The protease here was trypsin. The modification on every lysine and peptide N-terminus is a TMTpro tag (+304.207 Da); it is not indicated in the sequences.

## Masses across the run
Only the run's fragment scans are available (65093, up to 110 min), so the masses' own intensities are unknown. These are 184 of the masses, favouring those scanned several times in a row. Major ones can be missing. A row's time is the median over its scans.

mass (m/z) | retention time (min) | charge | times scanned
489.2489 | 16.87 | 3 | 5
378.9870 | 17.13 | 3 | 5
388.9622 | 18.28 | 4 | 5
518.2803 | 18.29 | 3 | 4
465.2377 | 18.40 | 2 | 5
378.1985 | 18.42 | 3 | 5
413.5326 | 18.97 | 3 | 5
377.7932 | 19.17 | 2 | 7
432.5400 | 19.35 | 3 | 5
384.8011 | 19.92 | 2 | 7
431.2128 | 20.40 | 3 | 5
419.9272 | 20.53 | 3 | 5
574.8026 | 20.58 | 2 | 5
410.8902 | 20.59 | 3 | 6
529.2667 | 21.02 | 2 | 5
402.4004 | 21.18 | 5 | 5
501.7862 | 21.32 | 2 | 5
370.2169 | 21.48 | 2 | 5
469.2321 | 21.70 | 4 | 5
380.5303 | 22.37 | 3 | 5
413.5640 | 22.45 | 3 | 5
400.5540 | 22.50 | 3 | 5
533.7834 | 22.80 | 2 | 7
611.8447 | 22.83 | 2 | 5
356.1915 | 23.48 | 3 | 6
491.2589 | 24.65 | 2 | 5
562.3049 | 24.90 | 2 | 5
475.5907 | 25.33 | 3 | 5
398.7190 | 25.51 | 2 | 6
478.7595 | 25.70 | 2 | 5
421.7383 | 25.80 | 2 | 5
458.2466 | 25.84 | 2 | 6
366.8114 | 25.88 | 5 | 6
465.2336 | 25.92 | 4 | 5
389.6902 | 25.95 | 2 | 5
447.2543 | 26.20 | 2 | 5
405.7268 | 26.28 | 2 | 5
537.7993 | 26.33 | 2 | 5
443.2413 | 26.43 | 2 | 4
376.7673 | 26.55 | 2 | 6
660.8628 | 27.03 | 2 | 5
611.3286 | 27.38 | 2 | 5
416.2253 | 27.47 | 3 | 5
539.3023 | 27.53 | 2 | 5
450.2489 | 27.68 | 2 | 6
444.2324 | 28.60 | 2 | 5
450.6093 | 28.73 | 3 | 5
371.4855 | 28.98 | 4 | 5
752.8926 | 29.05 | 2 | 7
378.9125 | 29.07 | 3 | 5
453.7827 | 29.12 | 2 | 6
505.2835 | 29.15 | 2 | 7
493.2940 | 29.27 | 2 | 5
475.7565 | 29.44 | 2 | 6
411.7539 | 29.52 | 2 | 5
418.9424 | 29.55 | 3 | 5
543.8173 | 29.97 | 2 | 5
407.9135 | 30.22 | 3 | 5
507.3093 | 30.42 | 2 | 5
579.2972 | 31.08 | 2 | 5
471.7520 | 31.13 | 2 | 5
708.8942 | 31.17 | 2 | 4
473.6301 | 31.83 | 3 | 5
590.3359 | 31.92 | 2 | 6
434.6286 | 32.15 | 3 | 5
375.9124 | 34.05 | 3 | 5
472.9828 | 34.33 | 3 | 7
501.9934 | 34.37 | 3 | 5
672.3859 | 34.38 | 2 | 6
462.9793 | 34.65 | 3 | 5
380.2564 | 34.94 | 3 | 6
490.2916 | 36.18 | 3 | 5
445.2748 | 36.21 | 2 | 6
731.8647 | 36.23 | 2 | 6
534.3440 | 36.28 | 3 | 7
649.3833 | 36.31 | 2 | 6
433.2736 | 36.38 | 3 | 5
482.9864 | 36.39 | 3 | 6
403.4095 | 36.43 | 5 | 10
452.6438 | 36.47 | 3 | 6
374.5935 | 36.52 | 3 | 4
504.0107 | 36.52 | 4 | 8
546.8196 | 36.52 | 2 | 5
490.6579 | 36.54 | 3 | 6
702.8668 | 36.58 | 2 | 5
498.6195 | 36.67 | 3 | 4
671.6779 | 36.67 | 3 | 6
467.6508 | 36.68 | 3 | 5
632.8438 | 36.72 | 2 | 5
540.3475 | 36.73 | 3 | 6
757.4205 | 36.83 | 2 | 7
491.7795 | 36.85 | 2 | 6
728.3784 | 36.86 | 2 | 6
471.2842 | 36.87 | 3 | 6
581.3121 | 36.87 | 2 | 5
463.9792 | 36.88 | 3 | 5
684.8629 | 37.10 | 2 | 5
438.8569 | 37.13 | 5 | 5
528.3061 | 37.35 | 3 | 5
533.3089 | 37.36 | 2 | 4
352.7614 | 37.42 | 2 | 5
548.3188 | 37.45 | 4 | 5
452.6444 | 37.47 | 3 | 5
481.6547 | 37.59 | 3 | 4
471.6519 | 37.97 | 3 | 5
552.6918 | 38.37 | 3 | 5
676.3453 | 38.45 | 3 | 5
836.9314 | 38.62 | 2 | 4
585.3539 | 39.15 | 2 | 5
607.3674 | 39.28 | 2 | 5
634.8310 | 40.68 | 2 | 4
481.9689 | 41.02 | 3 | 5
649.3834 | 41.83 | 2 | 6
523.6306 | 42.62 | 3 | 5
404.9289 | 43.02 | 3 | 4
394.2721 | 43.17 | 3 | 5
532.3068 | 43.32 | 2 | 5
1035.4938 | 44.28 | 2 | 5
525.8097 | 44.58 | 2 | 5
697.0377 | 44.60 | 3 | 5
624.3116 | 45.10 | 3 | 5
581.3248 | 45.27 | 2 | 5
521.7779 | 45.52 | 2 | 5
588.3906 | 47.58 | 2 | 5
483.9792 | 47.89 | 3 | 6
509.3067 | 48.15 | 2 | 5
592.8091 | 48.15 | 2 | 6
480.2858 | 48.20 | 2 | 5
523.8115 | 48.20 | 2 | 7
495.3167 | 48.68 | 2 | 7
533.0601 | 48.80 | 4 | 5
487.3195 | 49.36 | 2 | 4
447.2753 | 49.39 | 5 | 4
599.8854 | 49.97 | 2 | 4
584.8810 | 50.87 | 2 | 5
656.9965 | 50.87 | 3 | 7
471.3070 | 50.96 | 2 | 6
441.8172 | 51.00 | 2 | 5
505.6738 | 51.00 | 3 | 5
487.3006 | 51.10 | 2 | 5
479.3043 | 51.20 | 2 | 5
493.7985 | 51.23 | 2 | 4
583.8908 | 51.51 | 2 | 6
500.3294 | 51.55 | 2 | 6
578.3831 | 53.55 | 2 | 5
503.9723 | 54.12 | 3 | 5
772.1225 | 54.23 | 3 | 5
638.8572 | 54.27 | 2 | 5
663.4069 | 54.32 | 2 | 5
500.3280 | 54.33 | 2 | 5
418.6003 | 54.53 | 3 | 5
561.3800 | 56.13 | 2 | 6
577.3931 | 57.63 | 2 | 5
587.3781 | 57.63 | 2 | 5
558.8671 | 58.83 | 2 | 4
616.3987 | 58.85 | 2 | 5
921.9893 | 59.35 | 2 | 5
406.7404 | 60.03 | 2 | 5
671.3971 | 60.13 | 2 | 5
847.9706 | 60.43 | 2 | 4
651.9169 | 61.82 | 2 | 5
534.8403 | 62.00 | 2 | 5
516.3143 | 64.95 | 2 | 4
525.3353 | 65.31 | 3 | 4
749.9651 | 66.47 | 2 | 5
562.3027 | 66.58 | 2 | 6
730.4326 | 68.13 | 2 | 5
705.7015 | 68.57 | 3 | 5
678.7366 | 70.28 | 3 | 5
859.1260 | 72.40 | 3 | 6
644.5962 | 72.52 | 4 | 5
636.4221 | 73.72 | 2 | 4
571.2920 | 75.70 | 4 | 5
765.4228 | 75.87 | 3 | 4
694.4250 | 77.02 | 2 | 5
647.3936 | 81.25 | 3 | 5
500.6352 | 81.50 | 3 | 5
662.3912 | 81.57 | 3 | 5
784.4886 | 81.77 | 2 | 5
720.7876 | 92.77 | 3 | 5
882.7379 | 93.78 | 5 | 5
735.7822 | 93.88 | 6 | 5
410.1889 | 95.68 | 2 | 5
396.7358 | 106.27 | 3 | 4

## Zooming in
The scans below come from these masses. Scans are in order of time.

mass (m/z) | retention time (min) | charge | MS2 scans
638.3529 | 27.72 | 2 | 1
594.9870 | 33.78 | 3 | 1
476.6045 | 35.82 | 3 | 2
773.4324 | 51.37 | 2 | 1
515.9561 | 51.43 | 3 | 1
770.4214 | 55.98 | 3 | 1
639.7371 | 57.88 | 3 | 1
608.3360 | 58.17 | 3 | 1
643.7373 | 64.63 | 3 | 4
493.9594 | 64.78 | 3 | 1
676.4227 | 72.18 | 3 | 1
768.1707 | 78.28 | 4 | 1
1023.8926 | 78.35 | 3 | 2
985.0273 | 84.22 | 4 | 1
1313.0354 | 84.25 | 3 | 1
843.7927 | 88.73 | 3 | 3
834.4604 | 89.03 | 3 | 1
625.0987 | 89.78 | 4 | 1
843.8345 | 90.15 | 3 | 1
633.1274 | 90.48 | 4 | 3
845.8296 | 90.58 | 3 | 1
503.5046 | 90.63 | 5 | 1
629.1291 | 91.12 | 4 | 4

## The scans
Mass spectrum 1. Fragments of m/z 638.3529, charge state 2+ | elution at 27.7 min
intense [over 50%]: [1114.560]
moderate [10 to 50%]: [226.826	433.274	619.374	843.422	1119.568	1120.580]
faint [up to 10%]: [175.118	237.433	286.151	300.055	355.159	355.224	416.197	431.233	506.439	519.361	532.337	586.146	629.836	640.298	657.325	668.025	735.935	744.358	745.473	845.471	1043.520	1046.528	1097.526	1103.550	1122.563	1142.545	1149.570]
Top hit: QVSPEQQR
Confidence: 99%
Peak assignments: 175.118 (y1); 286.151 (y2-NH3); 355.159 (PEQ internal); 431.233 (y3); 433.274 (b1); 532.337 (b2); 619.374 (b3); 629.836 (parent-NH3++); 640.298 (y5-NH3); 657.325 (y5); 744.358 (y6); 843.422 (y7); 845.471 (b5)

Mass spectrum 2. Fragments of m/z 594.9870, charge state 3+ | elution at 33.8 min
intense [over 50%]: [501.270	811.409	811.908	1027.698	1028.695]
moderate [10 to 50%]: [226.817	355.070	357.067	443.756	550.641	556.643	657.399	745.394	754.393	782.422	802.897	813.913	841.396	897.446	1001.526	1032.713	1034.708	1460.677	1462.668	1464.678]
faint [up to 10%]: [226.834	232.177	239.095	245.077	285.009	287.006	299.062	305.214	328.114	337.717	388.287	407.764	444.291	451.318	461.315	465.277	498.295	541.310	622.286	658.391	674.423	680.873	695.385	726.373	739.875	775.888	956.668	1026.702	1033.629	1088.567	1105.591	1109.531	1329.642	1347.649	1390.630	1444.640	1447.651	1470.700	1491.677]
Top hit: RVNPDDSKED
Confidence: 99%
Peak assignments: 245.077 (y2-H2O); 305.214 (cleaved tag); 328.114 (PDD internal); 337.717 (b3++); 443.756 (b5++); 461.315 (b1); 501.270 (b6++); 657.399 (b3-NH3); 674.423 (b3); 695.385 (y3); 782.422 (y4); 897.446 (y5); 1001.526 (b6); 1088.567 (b7); 1109.531 (y7)

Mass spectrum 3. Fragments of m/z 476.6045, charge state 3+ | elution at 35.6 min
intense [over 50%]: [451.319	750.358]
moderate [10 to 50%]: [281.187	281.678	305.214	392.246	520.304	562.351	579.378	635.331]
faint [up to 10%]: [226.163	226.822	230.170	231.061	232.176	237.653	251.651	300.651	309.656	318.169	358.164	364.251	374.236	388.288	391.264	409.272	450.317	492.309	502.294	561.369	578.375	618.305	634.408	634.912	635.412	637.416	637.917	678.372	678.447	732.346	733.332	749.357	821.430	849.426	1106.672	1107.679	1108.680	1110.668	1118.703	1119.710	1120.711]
Top hit: SQDDVQK
Confidence: 99%
Peak assignments: 226.163 (y1++); 231.061 (DD internal); 281.678 (y2-NH3++); 305.214 (cleaved tag); 364.251 (a1); 392.246 (b1); 451.319 (y1); 492.309 (a2); 502.294 (b2-H2O); 520.304 (b2); 561.369 (y2-H2O); 562.351 (y2-NH3); 579.378 (y2); 618.305 (b3-NH3); 635.331 (b3); 678.447 (y3); 732.346 (b4-H2O); 733.332 (b4-NH3); 750.358 (b4); 821.430 (a5); 849.426 (b5)

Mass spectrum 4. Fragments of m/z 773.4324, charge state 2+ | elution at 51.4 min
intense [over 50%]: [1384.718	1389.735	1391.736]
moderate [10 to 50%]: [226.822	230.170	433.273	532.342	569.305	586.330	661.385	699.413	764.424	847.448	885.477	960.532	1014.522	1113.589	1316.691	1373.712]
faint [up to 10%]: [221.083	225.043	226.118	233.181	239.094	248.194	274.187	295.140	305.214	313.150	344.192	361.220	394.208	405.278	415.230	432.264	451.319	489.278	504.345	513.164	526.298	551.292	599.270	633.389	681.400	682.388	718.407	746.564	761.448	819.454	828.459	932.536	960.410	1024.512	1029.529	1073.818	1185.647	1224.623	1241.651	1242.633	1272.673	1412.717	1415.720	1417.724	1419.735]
Top hit: QVEGELPGASVR
Confidence: 99%
Peak assignments: 226.118 (PGA internal); 274.187 (y2); 305.214 (cleaved tag); 313.150 (PGAS internal); 344.192 (y3-NH3); 361.220 (y3); 405.278 (a1); 415.230 (y4-NH3); 433.273 (b1); 489.278 (y5); 504.345 (a2); 532.342 (b2); 569.305 (y6-NH3); 586.330 (y6); 633.389 (a3); 661.385 (b3); 681.400 (y7-H2O); 682.388 (y7-NH3); 699.413 (y7); 718.407 (b4); 764.424 (parent-H2O++); 819.454 (a5); 828.459 (y8); 847.448 (b5); 885.477 (y9); 932.536 (a6); 960.532 (b6); 1014.522 (y10); 1113.589 (y11); 1185.647 (b9); 1272.673 (b10)

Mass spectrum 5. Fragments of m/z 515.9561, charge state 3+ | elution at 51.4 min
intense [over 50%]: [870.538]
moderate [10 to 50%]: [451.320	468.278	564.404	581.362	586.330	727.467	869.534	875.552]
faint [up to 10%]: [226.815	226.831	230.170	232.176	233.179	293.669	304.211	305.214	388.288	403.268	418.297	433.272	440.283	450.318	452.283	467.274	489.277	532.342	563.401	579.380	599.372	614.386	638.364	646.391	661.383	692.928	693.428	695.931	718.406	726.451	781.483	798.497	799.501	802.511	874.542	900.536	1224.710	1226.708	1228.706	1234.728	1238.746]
The same neutral mass as scan 4, at another charge and at about the same time. Recurring here: scan 4's b1, b2, b3, b4, y5 and y6.
Top hit: QVEGELPGASVR
Confidence: 90%
Peak assignments: 293.669 (y6++); 305.214 (cleaved tag); 433.272 (b1); 489.277 (y5); 532.342 (b2); 586.330 (y6); 661.383 (b3); 718.406 (b4)

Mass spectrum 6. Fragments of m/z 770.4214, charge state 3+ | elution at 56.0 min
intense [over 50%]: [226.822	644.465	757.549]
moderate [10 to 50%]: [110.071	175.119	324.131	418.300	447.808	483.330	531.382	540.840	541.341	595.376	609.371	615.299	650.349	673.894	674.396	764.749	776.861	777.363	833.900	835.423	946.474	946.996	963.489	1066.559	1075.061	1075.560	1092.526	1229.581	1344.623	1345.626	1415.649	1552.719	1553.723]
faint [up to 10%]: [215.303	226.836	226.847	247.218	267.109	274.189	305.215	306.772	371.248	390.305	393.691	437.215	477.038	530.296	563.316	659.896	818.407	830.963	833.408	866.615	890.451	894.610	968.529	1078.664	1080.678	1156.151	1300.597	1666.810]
Top hit: ILILHADHEQNASTSTVR
Confidence: 99%
Peak assignments: 110.071 (imm. H); 175.119 (y1); 267.109 (HE internal); 274.189 (y2); 305.215 (cleaved tag); 324.131 (HAD internal); 390.305 (a1); 418.300 (b1); 437.215 (LHAD internal); 447.808 (b5++); 483.330 (b6++); 531.382 (b2); 540.840 (b7++); 541.341 (b7++ 13C); 563.316 (y5); 609.371 (b8++); 615.299 (y11++); 644.465 (b3); 650.349 (y6); 673.894 (b9++); 674.396 (b9++ 13C); 757.549 (b4); 764.749 (parent-NH3+++); 776.861 (y14++); 777.363 (y14++ 13C); 818.407 (y8-NH3); 833.408 (y15++); 835.423 (y8); 866.615 (a5); 894.610 (b5); 946.474 (y17++); 963.489 (y9); 1080.678 (b7); 1092.526 (y10); 1229.581 (y11); 1344.623 (y12); 1345.626 (y12 13C); 1415.649 (y13); 1552.719 (y14); 1553.723 (y14 13C)

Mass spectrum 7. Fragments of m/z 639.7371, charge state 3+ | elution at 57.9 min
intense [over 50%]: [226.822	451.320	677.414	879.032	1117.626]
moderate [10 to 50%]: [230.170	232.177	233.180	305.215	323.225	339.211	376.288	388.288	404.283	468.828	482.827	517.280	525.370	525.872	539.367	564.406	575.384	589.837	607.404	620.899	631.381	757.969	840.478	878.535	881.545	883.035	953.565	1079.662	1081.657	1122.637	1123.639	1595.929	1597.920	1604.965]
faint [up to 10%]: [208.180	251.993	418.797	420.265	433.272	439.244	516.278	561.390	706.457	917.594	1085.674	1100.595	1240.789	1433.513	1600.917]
Top hit: VKQLYPEK
Confidence: 99%
Peak assignments: 305.215 (cleaved tag); 339.211 (y3++); 376.288 (a1); 404.283 (b1); 418.797 (b2++); 451.320 (y1); 482.827 (b3++); 539.367 (b4++); 620.899 (b5++); 677.414 (y3); 840.478 (y4); 953.565 (y5); 1240.789 (b5)

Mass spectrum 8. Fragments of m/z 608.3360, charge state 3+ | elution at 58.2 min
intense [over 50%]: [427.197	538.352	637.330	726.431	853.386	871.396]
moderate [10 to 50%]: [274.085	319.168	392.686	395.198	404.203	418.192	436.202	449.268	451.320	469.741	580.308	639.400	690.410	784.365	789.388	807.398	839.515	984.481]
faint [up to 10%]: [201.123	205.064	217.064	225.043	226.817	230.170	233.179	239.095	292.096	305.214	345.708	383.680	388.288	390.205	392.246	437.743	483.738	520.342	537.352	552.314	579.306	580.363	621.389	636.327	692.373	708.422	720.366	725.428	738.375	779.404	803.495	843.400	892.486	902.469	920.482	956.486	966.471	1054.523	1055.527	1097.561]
Top hit: SGMGM[+15.9949]SIISTSK
Confidence: 99%
Peak assignments: 201.123 (SI internal); 205.064 (GM[+15.9949] internal); 274.085 (GM[+15.9949]S-H2O internal); 292.096 (GM[+15.9949]S internal); 305.214 (cleaved tag); 392.246 (b1); 449.268 (b2); 451.320 (y1); 520.342 (y2-H2O); 538.352 (y2); 552.314 (a3); 580.308 (b3); 621.389 (y3-H2O); 637.330 (b4); 639.400 (y3); 708.422 (y4-H2O); 720.366 (b5-CH4SO); 726.431 (y4); 784.365 (b5); 807.398 (b6-CH4SO); 839.515 (y5); 843.400 (a6); 853.386 (b6-H2O); 871.396 (b6); 920.482 (b7-CH4SO); 956.486 (a7); 966.471 (b7-H2O); 984.481 (b7); 1097.561 (b8)

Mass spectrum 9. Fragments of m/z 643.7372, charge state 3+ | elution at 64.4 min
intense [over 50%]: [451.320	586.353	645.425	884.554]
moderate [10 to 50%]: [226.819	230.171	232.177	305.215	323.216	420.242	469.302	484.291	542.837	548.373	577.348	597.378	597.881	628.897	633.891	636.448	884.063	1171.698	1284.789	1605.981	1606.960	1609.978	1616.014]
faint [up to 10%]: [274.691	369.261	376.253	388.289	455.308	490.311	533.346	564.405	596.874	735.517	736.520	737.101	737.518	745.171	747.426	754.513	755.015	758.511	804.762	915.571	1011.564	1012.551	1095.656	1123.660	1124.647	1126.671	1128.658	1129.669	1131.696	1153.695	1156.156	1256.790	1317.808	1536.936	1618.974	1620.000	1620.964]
Top hit: KAEFSLPPK
Confidence: 99%
Peak assignments: 274.691 (y2++); 305.215 (cleaved tag); 323.216 (y3++); 369.261 (b1++); 451.320 (y1); 469.302 (b3++); 542.837 (b4++); 548.373 (y2); 577.348 (b5-H2O++); 586.353 (b5++); 633.891 (b6-H2O++); 645.425 (y3); 737.518 (b1); 758.511 (y4); 1153.695 (b5-H2O); 1171.698 (b5); 1256.790 (a6); 1284.789 (b6)

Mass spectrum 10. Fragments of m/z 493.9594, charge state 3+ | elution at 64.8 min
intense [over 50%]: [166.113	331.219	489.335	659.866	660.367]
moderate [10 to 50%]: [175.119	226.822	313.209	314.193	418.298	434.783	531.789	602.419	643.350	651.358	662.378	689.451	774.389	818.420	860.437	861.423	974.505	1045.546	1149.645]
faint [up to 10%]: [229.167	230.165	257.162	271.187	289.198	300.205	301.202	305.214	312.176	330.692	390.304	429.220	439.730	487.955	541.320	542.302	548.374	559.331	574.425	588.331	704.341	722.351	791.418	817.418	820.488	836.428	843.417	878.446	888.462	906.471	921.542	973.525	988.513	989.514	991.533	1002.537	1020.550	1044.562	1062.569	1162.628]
Top hit: LALSMTIDRR
Confidence: 99%
Peak assignments: 166.113 (y2++); 175.119 (y1); 305.214 (cleaved tag); 313.209 (y2-H2O); 314.193 (y2-NH3); 330.692 (y5++); 331.219 (y2); 390.304 (a1); 418.298 (b1); 429.220 (y3-NH3); 439.730 (y7++); 487.955 (parent-H2O+++); 489.335 (b2); 531.789 (y9++); 541.320 (y4-H2O); 542.302 (y4-NH3); 559.331 (y4); 574.425 (a3); 602.419 (b3); 643.350 (y5-NH3); 689.451 (b4); 774.389 (y6-NH3); 791.418 (y6); 820.488 (b5); 860.437 (y7-H2O); 861.423 (y7-NH3); 878.446 (y7); 921.542 (b6); 973.525 (y8-H2O); 974.505 (y8-NH3); 991.533 (y8); 1044.562 (y9-H2O); 1045.546 (y9-NH3); 1062.569 (y9); 1149.645 (b8)

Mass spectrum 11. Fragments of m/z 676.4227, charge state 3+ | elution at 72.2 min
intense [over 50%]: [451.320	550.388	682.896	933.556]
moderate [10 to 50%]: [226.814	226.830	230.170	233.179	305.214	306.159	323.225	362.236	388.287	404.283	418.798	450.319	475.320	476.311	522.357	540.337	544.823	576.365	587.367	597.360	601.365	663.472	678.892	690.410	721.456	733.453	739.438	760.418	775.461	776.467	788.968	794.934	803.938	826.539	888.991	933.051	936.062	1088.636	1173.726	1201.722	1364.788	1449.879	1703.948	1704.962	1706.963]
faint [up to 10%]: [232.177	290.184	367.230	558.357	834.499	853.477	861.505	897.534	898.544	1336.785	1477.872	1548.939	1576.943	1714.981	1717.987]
Top hit: IREINTGIYIVK
Confidence: 90%
Peak assignments: 305.214 (cleaved tag); 451.320 (y1); 544.823 (b7++); 550.388 (y2); 597.360 (y8-H2O++); 601.365 (b8++); 663.472 (y3); 682.896 (b9++); 739.438 (b10++); 788.968 (b11++); 826.539 (y4); 1088.636 (b7); 1173.726 (a8); 1201.722 (b8); 1336.785 (a9); 1364.788 (b9); 1449.879 (a10); 1477.872 (b10); 1548.939 (a11); 1576.943 (b11)

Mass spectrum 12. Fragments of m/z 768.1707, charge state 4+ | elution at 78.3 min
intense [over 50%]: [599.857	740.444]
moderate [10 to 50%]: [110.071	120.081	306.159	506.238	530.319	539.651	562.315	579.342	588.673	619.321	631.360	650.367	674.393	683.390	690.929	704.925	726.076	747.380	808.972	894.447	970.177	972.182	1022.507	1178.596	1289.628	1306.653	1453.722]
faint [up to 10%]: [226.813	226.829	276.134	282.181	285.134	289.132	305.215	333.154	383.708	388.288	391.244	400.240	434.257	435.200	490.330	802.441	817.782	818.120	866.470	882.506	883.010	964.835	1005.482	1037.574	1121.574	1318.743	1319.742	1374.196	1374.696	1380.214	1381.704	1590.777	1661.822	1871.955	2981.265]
Top hit: EQFGKPIAHFQGVQFQLAEMR
Confidence: 99%
Peak assignments: 110.071 (imm. H); 120.081 (imm. F); 276.134 (QF internal); 282.181 (PIA internal); 285.134 (HF internal); 289.132 (y2-NH3); 305.215 (cleaved tag); 306.159 (y2); 333.154 (QFG internal); 434.257 (b1); 435.200 (y3); 490.330 (GK internal); 506.238 (y4); 539.651 (b9+++); 562.315 (b2); 588.673 (b10+++); 599.857 (b5++); 619.321 (y5); 631.360 (b11+++); 650.367 (b12+++); 683.390 (b13+++); 704.925 (b7++); 726.076 (b14+++); 740.444 (b8++); 747.380 (y6); 808.972 (b9++); 817.782 (b16+++); 818.120 (b16+++ 13C); 882.506 (b10++); 883.010 (b10++ 13C); 894.447 (y7); 1005.482 (y8-NH3); 1022.507 (y8); 1121.574 (y9); 1178.596 (y10); 1289.628 (y11-NH3); 1306.653 (y11); 1453.722 (y12); 1590.777 (y13); 1661.822 (y14); 1871.955 (y16)

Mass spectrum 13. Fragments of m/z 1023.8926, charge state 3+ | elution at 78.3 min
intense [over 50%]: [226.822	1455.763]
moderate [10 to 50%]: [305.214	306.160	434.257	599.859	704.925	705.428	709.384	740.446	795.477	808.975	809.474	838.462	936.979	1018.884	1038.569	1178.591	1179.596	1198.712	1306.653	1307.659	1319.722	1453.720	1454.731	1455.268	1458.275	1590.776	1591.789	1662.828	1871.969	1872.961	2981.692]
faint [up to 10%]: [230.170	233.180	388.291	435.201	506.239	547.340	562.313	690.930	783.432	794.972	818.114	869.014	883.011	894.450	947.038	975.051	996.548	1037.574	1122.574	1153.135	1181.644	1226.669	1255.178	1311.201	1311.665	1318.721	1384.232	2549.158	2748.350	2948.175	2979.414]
The same neutral mass as scan 12, at another charge and at about the same time. Shared peaks include that scan's y3, y4, y7, y10, y11, y12, y13 and y16.
Top hit: EQFGKPIAHFQGVQFQLAEMR
Confidence: 99%
Peak assignments: 305.214 (cleaved tag); 306.160 (y2); 434.257 (b1); 435.201 (y3); 506.239 (y4); 562.313 (b2); 599.859 (b5++); 704.925 (b7++); 705.428 (b7++ 13C); 709.384 (b3); 740.446 (b8++); 808.975 (b9++); 809.474 (b9++ 13C); 894.450 (y7); 975.051 (b12++); 1153.135 (b15-H2O++); 1178.591 (y10); 1179.596 (y10 13C); 1198.712 (b5); 1306.653 (y11); 1307.659 (y11 13C); 1318.721 (y20++); 1453.720 (y12); 1454.731 (y12 13C); 1590.776 (y13); 1591.789 (y13 13C); 1871.969 (y16); 1872.961 (y16 13C)

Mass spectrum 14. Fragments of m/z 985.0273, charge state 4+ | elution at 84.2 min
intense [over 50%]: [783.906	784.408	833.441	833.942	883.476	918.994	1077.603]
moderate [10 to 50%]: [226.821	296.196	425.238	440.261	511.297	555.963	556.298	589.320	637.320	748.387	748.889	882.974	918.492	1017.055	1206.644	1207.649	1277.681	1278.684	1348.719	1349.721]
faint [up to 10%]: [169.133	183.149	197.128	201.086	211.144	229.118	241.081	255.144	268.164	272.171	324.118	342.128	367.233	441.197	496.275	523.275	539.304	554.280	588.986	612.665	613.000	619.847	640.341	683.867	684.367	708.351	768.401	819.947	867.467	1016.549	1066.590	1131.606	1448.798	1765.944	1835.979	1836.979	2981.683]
Top hit: VRYEQSVAEEAVVAPVVEETVAAEPIVQEAPAPR
Confidence: 99%
Peak assignments: 169.133 (PV-CO internal); 183.149 (PI-CO internal); 197.128 (PV internal); 201.086 (AE internal); 211.144 (PI internal); 229.118 (VE internal); 255.144 (y2-NH3); 268.164 (VAP internal); 272.171 (y2); 296.196 (PVV internal); 367.233 (VVAP internal); 425.238 (PVVE internal); 440.261 (y4); 511.297 (y5); 539.304 (y10++); 554.280 (PVVEE internal); 640.341 (y6); 683.867 (b9++); 684.367 (b9++ 13C); 748.387 (b10++); 748.889 (b10++ 13C); 768.401 (y7); 783.906 (b11++); 784.408 (b11++ 13C); 833.441 (b12++); 833.942 (b12++ 13C); 867.467 (y8); 882.974 (b13++); 883.476 (b13++ 13C); 918.492 (b14++); 1016.549 (b16++); 1077.603 (y10); 1206.644 (y11); 1207.649 (y11 13C); 1277.681 (y12); 1278.684 (y12 13C); 1348.719 (y13); 1349.721 (y13 13C); 1835.979 (b14); 1836.979 (b14 13C)

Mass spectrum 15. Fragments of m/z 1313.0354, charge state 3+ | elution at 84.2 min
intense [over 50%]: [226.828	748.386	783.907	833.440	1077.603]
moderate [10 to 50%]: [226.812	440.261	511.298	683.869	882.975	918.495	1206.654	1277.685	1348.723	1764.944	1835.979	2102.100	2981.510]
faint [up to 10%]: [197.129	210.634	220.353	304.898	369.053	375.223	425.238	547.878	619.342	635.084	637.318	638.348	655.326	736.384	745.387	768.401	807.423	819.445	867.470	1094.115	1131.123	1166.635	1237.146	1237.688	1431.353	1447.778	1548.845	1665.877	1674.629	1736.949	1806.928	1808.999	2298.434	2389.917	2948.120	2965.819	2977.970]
The same neutral mass as scan 14, at another charge and at about the same time. The peaks in common include scan 14's y4, y5, y7, y8, y10, y11, y12 and y13.
Top hit: VRYEQSVAEEAVVAPVVEETVAAEPIVQEAPAPR
Confidence: 99%
Peak assignments: 197.129 (PV internal); 425.238 (y8-H2O++); 440.261 (y4); 511.298 (y5); 619.342 (b8++); 638.348 (PIVQEA internal); 655.326 (PVVEET internal); 683.869 (b9++); 748.386 (b10++); 768.401 (y7); 783.907 (b11++); 833.440 (b12++); 867.470 (y8); 882.975 (b13++); 918.495 (b14++); 1077.603 (y10); 1166.635 (b7); 1206.654 (y11); 1237.146 (b20-NH3++); 1237.688 (b8); 1277.685 (y12); 1348.723 (y13); 1447.778 (y14); 1548.845 (y15); 1665.877 (b12); 1736.949 (a13); 1764.944 (b13); 1806.928 (y17); 1835.979 (b14); 2102.100 (y20)

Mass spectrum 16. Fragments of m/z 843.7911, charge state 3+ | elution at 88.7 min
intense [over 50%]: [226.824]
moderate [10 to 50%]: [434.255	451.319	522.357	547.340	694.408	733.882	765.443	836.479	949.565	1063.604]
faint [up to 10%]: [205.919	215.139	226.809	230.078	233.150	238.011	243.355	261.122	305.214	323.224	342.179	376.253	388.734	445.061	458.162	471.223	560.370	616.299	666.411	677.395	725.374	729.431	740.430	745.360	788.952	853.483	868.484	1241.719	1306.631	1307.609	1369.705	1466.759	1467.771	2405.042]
Top hit: ELFAALNPPFEQQW[+31.9898]AK
Confidence: 90%
Peak assignments: 305.214 (cleaved tag); 342.179 (PPF internal); 434.255 (b1); 451.319 (y1); 471.223 (PPFE internal); 522.357 (y2); 547.340 (b2); 666.411 (a3); 694.408 (b3); 725.374 (y9-NH3++); 733.882 (y9++); 740.430 (y3); 765.443 (b4); 836.479 (b5); 868.484 (y4); 949.565 (b6); 1063.604 (b7); 1369.705 (y8); 1466.759 (y9); 1467.771 (y9 13C)

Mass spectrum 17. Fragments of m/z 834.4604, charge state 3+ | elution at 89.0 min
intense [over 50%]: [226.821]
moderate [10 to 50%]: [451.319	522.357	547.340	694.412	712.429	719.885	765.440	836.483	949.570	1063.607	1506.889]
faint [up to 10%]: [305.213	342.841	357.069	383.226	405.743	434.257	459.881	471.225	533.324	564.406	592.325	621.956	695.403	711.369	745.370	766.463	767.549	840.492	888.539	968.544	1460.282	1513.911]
Against scan 16, this peptide measures about 27.99 Da lighter. The peaks in common include that scan's b2, b3, b4, b5, b6, b7, y1 and y2. Moved by the same mass, divided by the ion's charge: scan 16's y3 to 712.429, y4 to 840.492, y9++ to 719.885.
Top hit: ELFAALNPPFEQQW[+3.9949]AK
Confidence: 90%
Peak assignments: 305.213 (cleaved tag); 434.257 (b1); 451.319 (y1); 471.225 (PPFE internal); 522.357 (y2); 547.340 (b2); 694.412 (b3); 695.403 (y3-NH3); 711.369 (y9-NH3++); 712.429 (y3); 719.885 (y9++); 765.440 (b4); 836.483 (b5); 840.492 (y4); 949.570 (b6); 968.544 (y5); 1063.607 (b7)

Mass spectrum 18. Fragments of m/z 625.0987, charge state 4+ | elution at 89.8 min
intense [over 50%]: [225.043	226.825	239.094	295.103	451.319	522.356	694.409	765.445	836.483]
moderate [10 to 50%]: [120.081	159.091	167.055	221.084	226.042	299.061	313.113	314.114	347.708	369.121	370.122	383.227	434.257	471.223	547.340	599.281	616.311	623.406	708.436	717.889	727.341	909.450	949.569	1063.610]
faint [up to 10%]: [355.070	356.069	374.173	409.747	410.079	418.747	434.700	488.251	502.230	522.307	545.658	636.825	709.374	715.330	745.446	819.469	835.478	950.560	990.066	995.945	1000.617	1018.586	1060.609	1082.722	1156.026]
Relative to scan 17, this peptide measures about 3.99 Da lighter. Shared peaks include scan 17's b2, b3, b4, b5, b6, b7, y1 and y2. Moved by the same mass, divided by the ion's charge: that scan's y3 to 708.436, y9++ to 717.889.
Top hit: ELFAALNPPFEQQWAK
Confidence: 99%
Peak assignments: 120.081 (imm. F); 159.091 (imm. W); 374.173 (PFE internal); 418.747 (y4++); 434.257 (b1); 451.319 (y1); 471.223 (PPFE internal); 502.230 (PFEQ internal); 522.356 (y2); 547.340 (b2); 599.281 (PPFEQ internal); 694.409 (b3); 708.436 (y3); 709.374 (y9-NH3++); 717.889 (y9++); 727.341 (PPFEQQ internal); 765.445 (b4); 819.469 (y4-NH3); 836.483 (b5); 949.569 (b6); 1063.610 (b7)

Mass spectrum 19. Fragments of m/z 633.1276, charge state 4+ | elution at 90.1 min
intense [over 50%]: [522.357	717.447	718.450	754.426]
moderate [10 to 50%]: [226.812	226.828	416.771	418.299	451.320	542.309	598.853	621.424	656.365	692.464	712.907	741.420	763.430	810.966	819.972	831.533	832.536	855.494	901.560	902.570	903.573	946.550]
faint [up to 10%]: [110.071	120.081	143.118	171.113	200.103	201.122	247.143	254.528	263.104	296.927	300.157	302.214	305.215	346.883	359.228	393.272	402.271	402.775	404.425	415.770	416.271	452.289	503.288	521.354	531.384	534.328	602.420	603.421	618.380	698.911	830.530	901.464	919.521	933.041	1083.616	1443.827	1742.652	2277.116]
Top hit: no confident match

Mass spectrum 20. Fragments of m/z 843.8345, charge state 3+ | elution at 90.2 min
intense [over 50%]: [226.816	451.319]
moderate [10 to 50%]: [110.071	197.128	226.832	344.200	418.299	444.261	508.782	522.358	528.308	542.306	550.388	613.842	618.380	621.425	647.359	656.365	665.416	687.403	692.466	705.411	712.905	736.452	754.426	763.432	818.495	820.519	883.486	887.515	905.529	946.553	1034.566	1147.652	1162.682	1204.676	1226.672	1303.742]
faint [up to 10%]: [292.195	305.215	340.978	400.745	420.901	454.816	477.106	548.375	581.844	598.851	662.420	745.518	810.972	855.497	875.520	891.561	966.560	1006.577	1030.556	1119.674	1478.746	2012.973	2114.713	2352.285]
Top hit: unassigned

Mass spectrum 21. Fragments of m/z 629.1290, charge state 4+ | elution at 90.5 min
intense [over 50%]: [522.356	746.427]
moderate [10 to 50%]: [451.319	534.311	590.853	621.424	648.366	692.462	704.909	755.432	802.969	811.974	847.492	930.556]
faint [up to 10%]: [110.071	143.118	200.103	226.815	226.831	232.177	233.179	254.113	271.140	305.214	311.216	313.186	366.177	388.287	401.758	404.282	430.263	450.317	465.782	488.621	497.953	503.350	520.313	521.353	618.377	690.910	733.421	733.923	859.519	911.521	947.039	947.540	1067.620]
Top hit: VVDQLAHIDLTLAQAVAK
Confidence: 99%
Peak assignments: 110.071 (imm. H); 200.103 (AQ internal); 271.140 (AQA internal); 305.214 (cleaved tag); 311.216 (y3++); 313.186 (QLA internal); 366.177 (HID internal); 404.282 (b1); 451.319 (y1); 503.350 (b2); 522.356 (y2); 534.311 (b7++); 590.853 (b8++); 618.377 (b3); 621.424 (y3); 648.366 (b9++); 692.462 (y4); 704.909 (b10++); 755.432 (b11++); 802.969 (b12-H2O++); 811.974 (b12++); 847.492 (b13++); 859.519 (b5); 911.521 (b14++); 930.556 (b6); 947.039 (b15++); 947.540 (b15++ 13C); 1067.620 (b7)

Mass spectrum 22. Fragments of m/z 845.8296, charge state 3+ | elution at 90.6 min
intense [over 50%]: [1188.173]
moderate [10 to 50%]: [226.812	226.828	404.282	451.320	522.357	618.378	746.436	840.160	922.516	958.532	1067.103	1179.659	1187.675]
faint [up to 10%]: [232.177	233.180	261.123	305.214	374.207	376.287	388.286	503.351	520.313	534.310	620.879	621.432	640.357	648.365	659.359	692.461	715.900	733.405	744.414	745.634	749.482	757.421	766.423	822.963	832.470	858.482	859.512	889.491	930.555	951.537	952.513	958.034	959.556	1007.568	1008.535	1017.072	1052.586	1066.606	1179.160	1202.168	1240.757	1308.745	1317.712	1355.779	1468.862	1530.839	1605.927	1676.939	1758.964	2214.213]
Compared with scan 21, this peptide measures about 21.98 Da heavier. Recurring here: that scan's b3, b5, b6, b7++, y1, y2, y3 and y4. Shifted by that mass, divided by the ion's charge: scan 21's b9++ to 659.359, b10++ to 715.900, b11++ to 766.423, b12++ to 822.963, b13++ to 858.482.
Top hit: VVDQLAHIDLTLAQAVAK and a sodium ion in place of a proton (+21.982 Da), position not fixed by the fragments
Confidence: 90%
Peak assignments: 305.214 (cleaved tag); 376.287 (a1); 404.282 (b1); 451.320 (y1); 503.351 (b2); 522.357 (y2); 534.310 (b7++); 618.378 (b3); 621.432 (y3); 659.359 (b9++); 692.461 (y4); 715.900 (b10++); 746.436 (b4); 757.421 (b11-H2O++); 766.423 (b11++); 822.963 (b12++); 840.160 (parent-NH3+++); 858.482 (b13++); 859.512 (b5); 922.516 (b14++); 930.555 (b6); 958.034 (b15++); 958.532 (b15++ 13C); 959.556 (y15++); 1007.568 (b16++); 1017.072 (y16++); 1066.606 (y17++); 1067.103 (y17++ 13C); 1317.712 (b9); 1355.779 (y10); 1468.862 (y11); 1605.927 (y12)

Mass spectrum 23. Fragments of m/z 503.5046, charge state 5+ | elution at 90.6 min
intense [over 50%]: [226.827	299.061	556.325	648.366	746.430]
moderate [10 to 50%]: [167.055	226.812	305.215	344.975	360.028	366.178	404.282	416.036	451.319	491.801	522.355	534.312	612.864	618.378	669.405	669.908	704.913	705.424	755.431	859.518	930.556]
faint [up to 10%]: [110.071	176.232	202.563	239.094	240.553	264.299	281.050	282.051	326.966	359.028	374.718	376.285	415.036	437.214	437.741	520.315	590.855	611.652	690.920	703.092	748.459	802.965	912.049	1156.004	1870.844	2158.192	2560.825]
The same neutral mass as scan 21, at another charge and at about the same time. Recurring here: scan 21's b6, b7++, b8++, b9++, b10++, b11++, y1 and y2.
Top hit: VVDQLAHIDLTLAQAVAK
Confidence: 99%
Peak assignments: 110.071 (imm. H); 305.215 (cleaved tag); 366.178 (HID internal); 376.285 (a1); 404.282 (b1); 437.214 (AHID internal); 451.319 (y1); 522.355 (y2); 534.312 (b7++); 590.855 (b8++); 618.378 (b3); 648.366 (b9++); 704.913 (b10++); 746.430 (b4); 755.431 (b11++); 802.965 (b12-H2O++); 859.518 (b5); 930.556 (b6)

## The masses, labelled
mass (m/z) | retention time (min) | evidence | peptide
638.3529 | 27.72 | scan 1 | QVSPEQQR
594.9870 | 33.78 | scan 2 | RVNPDDSKED
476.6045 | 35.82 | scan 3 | SQDDVQK
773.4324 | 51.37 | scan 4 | QVEGELPGASVR
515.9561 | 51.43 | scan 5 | QVEGELPGASVR
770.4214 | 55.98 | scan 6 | ILILHADHEQNASTSTVR
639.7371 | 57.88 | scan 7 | VKQLYPEK
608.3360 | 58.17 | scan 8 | SGMGM[+15.9949]SIISTSK
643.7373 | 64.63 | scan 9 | KAEFSLPPK
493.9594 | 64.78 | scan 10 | LALSMTIDRR
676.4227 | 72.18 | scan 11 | IREINTGIYIVK
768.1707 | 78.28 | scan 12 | EQFGKPIAHFQGVQFQLAEMR
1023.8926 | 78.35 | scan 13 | EQFGKPIAHFQGVQFQLAEMR
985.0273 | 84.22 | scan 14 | VRYEQSVAEEAVVAPVVEETVAAEPIVQEAPAPR
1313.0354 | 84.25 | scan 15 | VRYEQSVAEEAVVAPVVEETVAAEPIVQEAPAPR
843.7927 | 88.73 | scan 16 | ELFAALNPPFEQQW[+31.9898]AK
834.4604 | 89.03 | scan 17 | ELFAALNPPFEQQW[+3.9949]AK
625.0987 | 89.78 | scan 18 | ELFAALNPPFEQQWAK
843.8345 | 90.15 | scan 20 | no label
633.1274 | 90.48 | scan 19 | no label
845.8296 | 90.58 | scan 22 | VVDQLAHIDLTLAQAVAK + a sodium ion in place of a proton (+21.982 Da) (site open)
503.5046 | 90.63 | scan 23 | VVDQLAHIDLTLAQAVAK
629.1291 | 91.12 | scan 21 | VVDQLAHIDLTLAQAVAK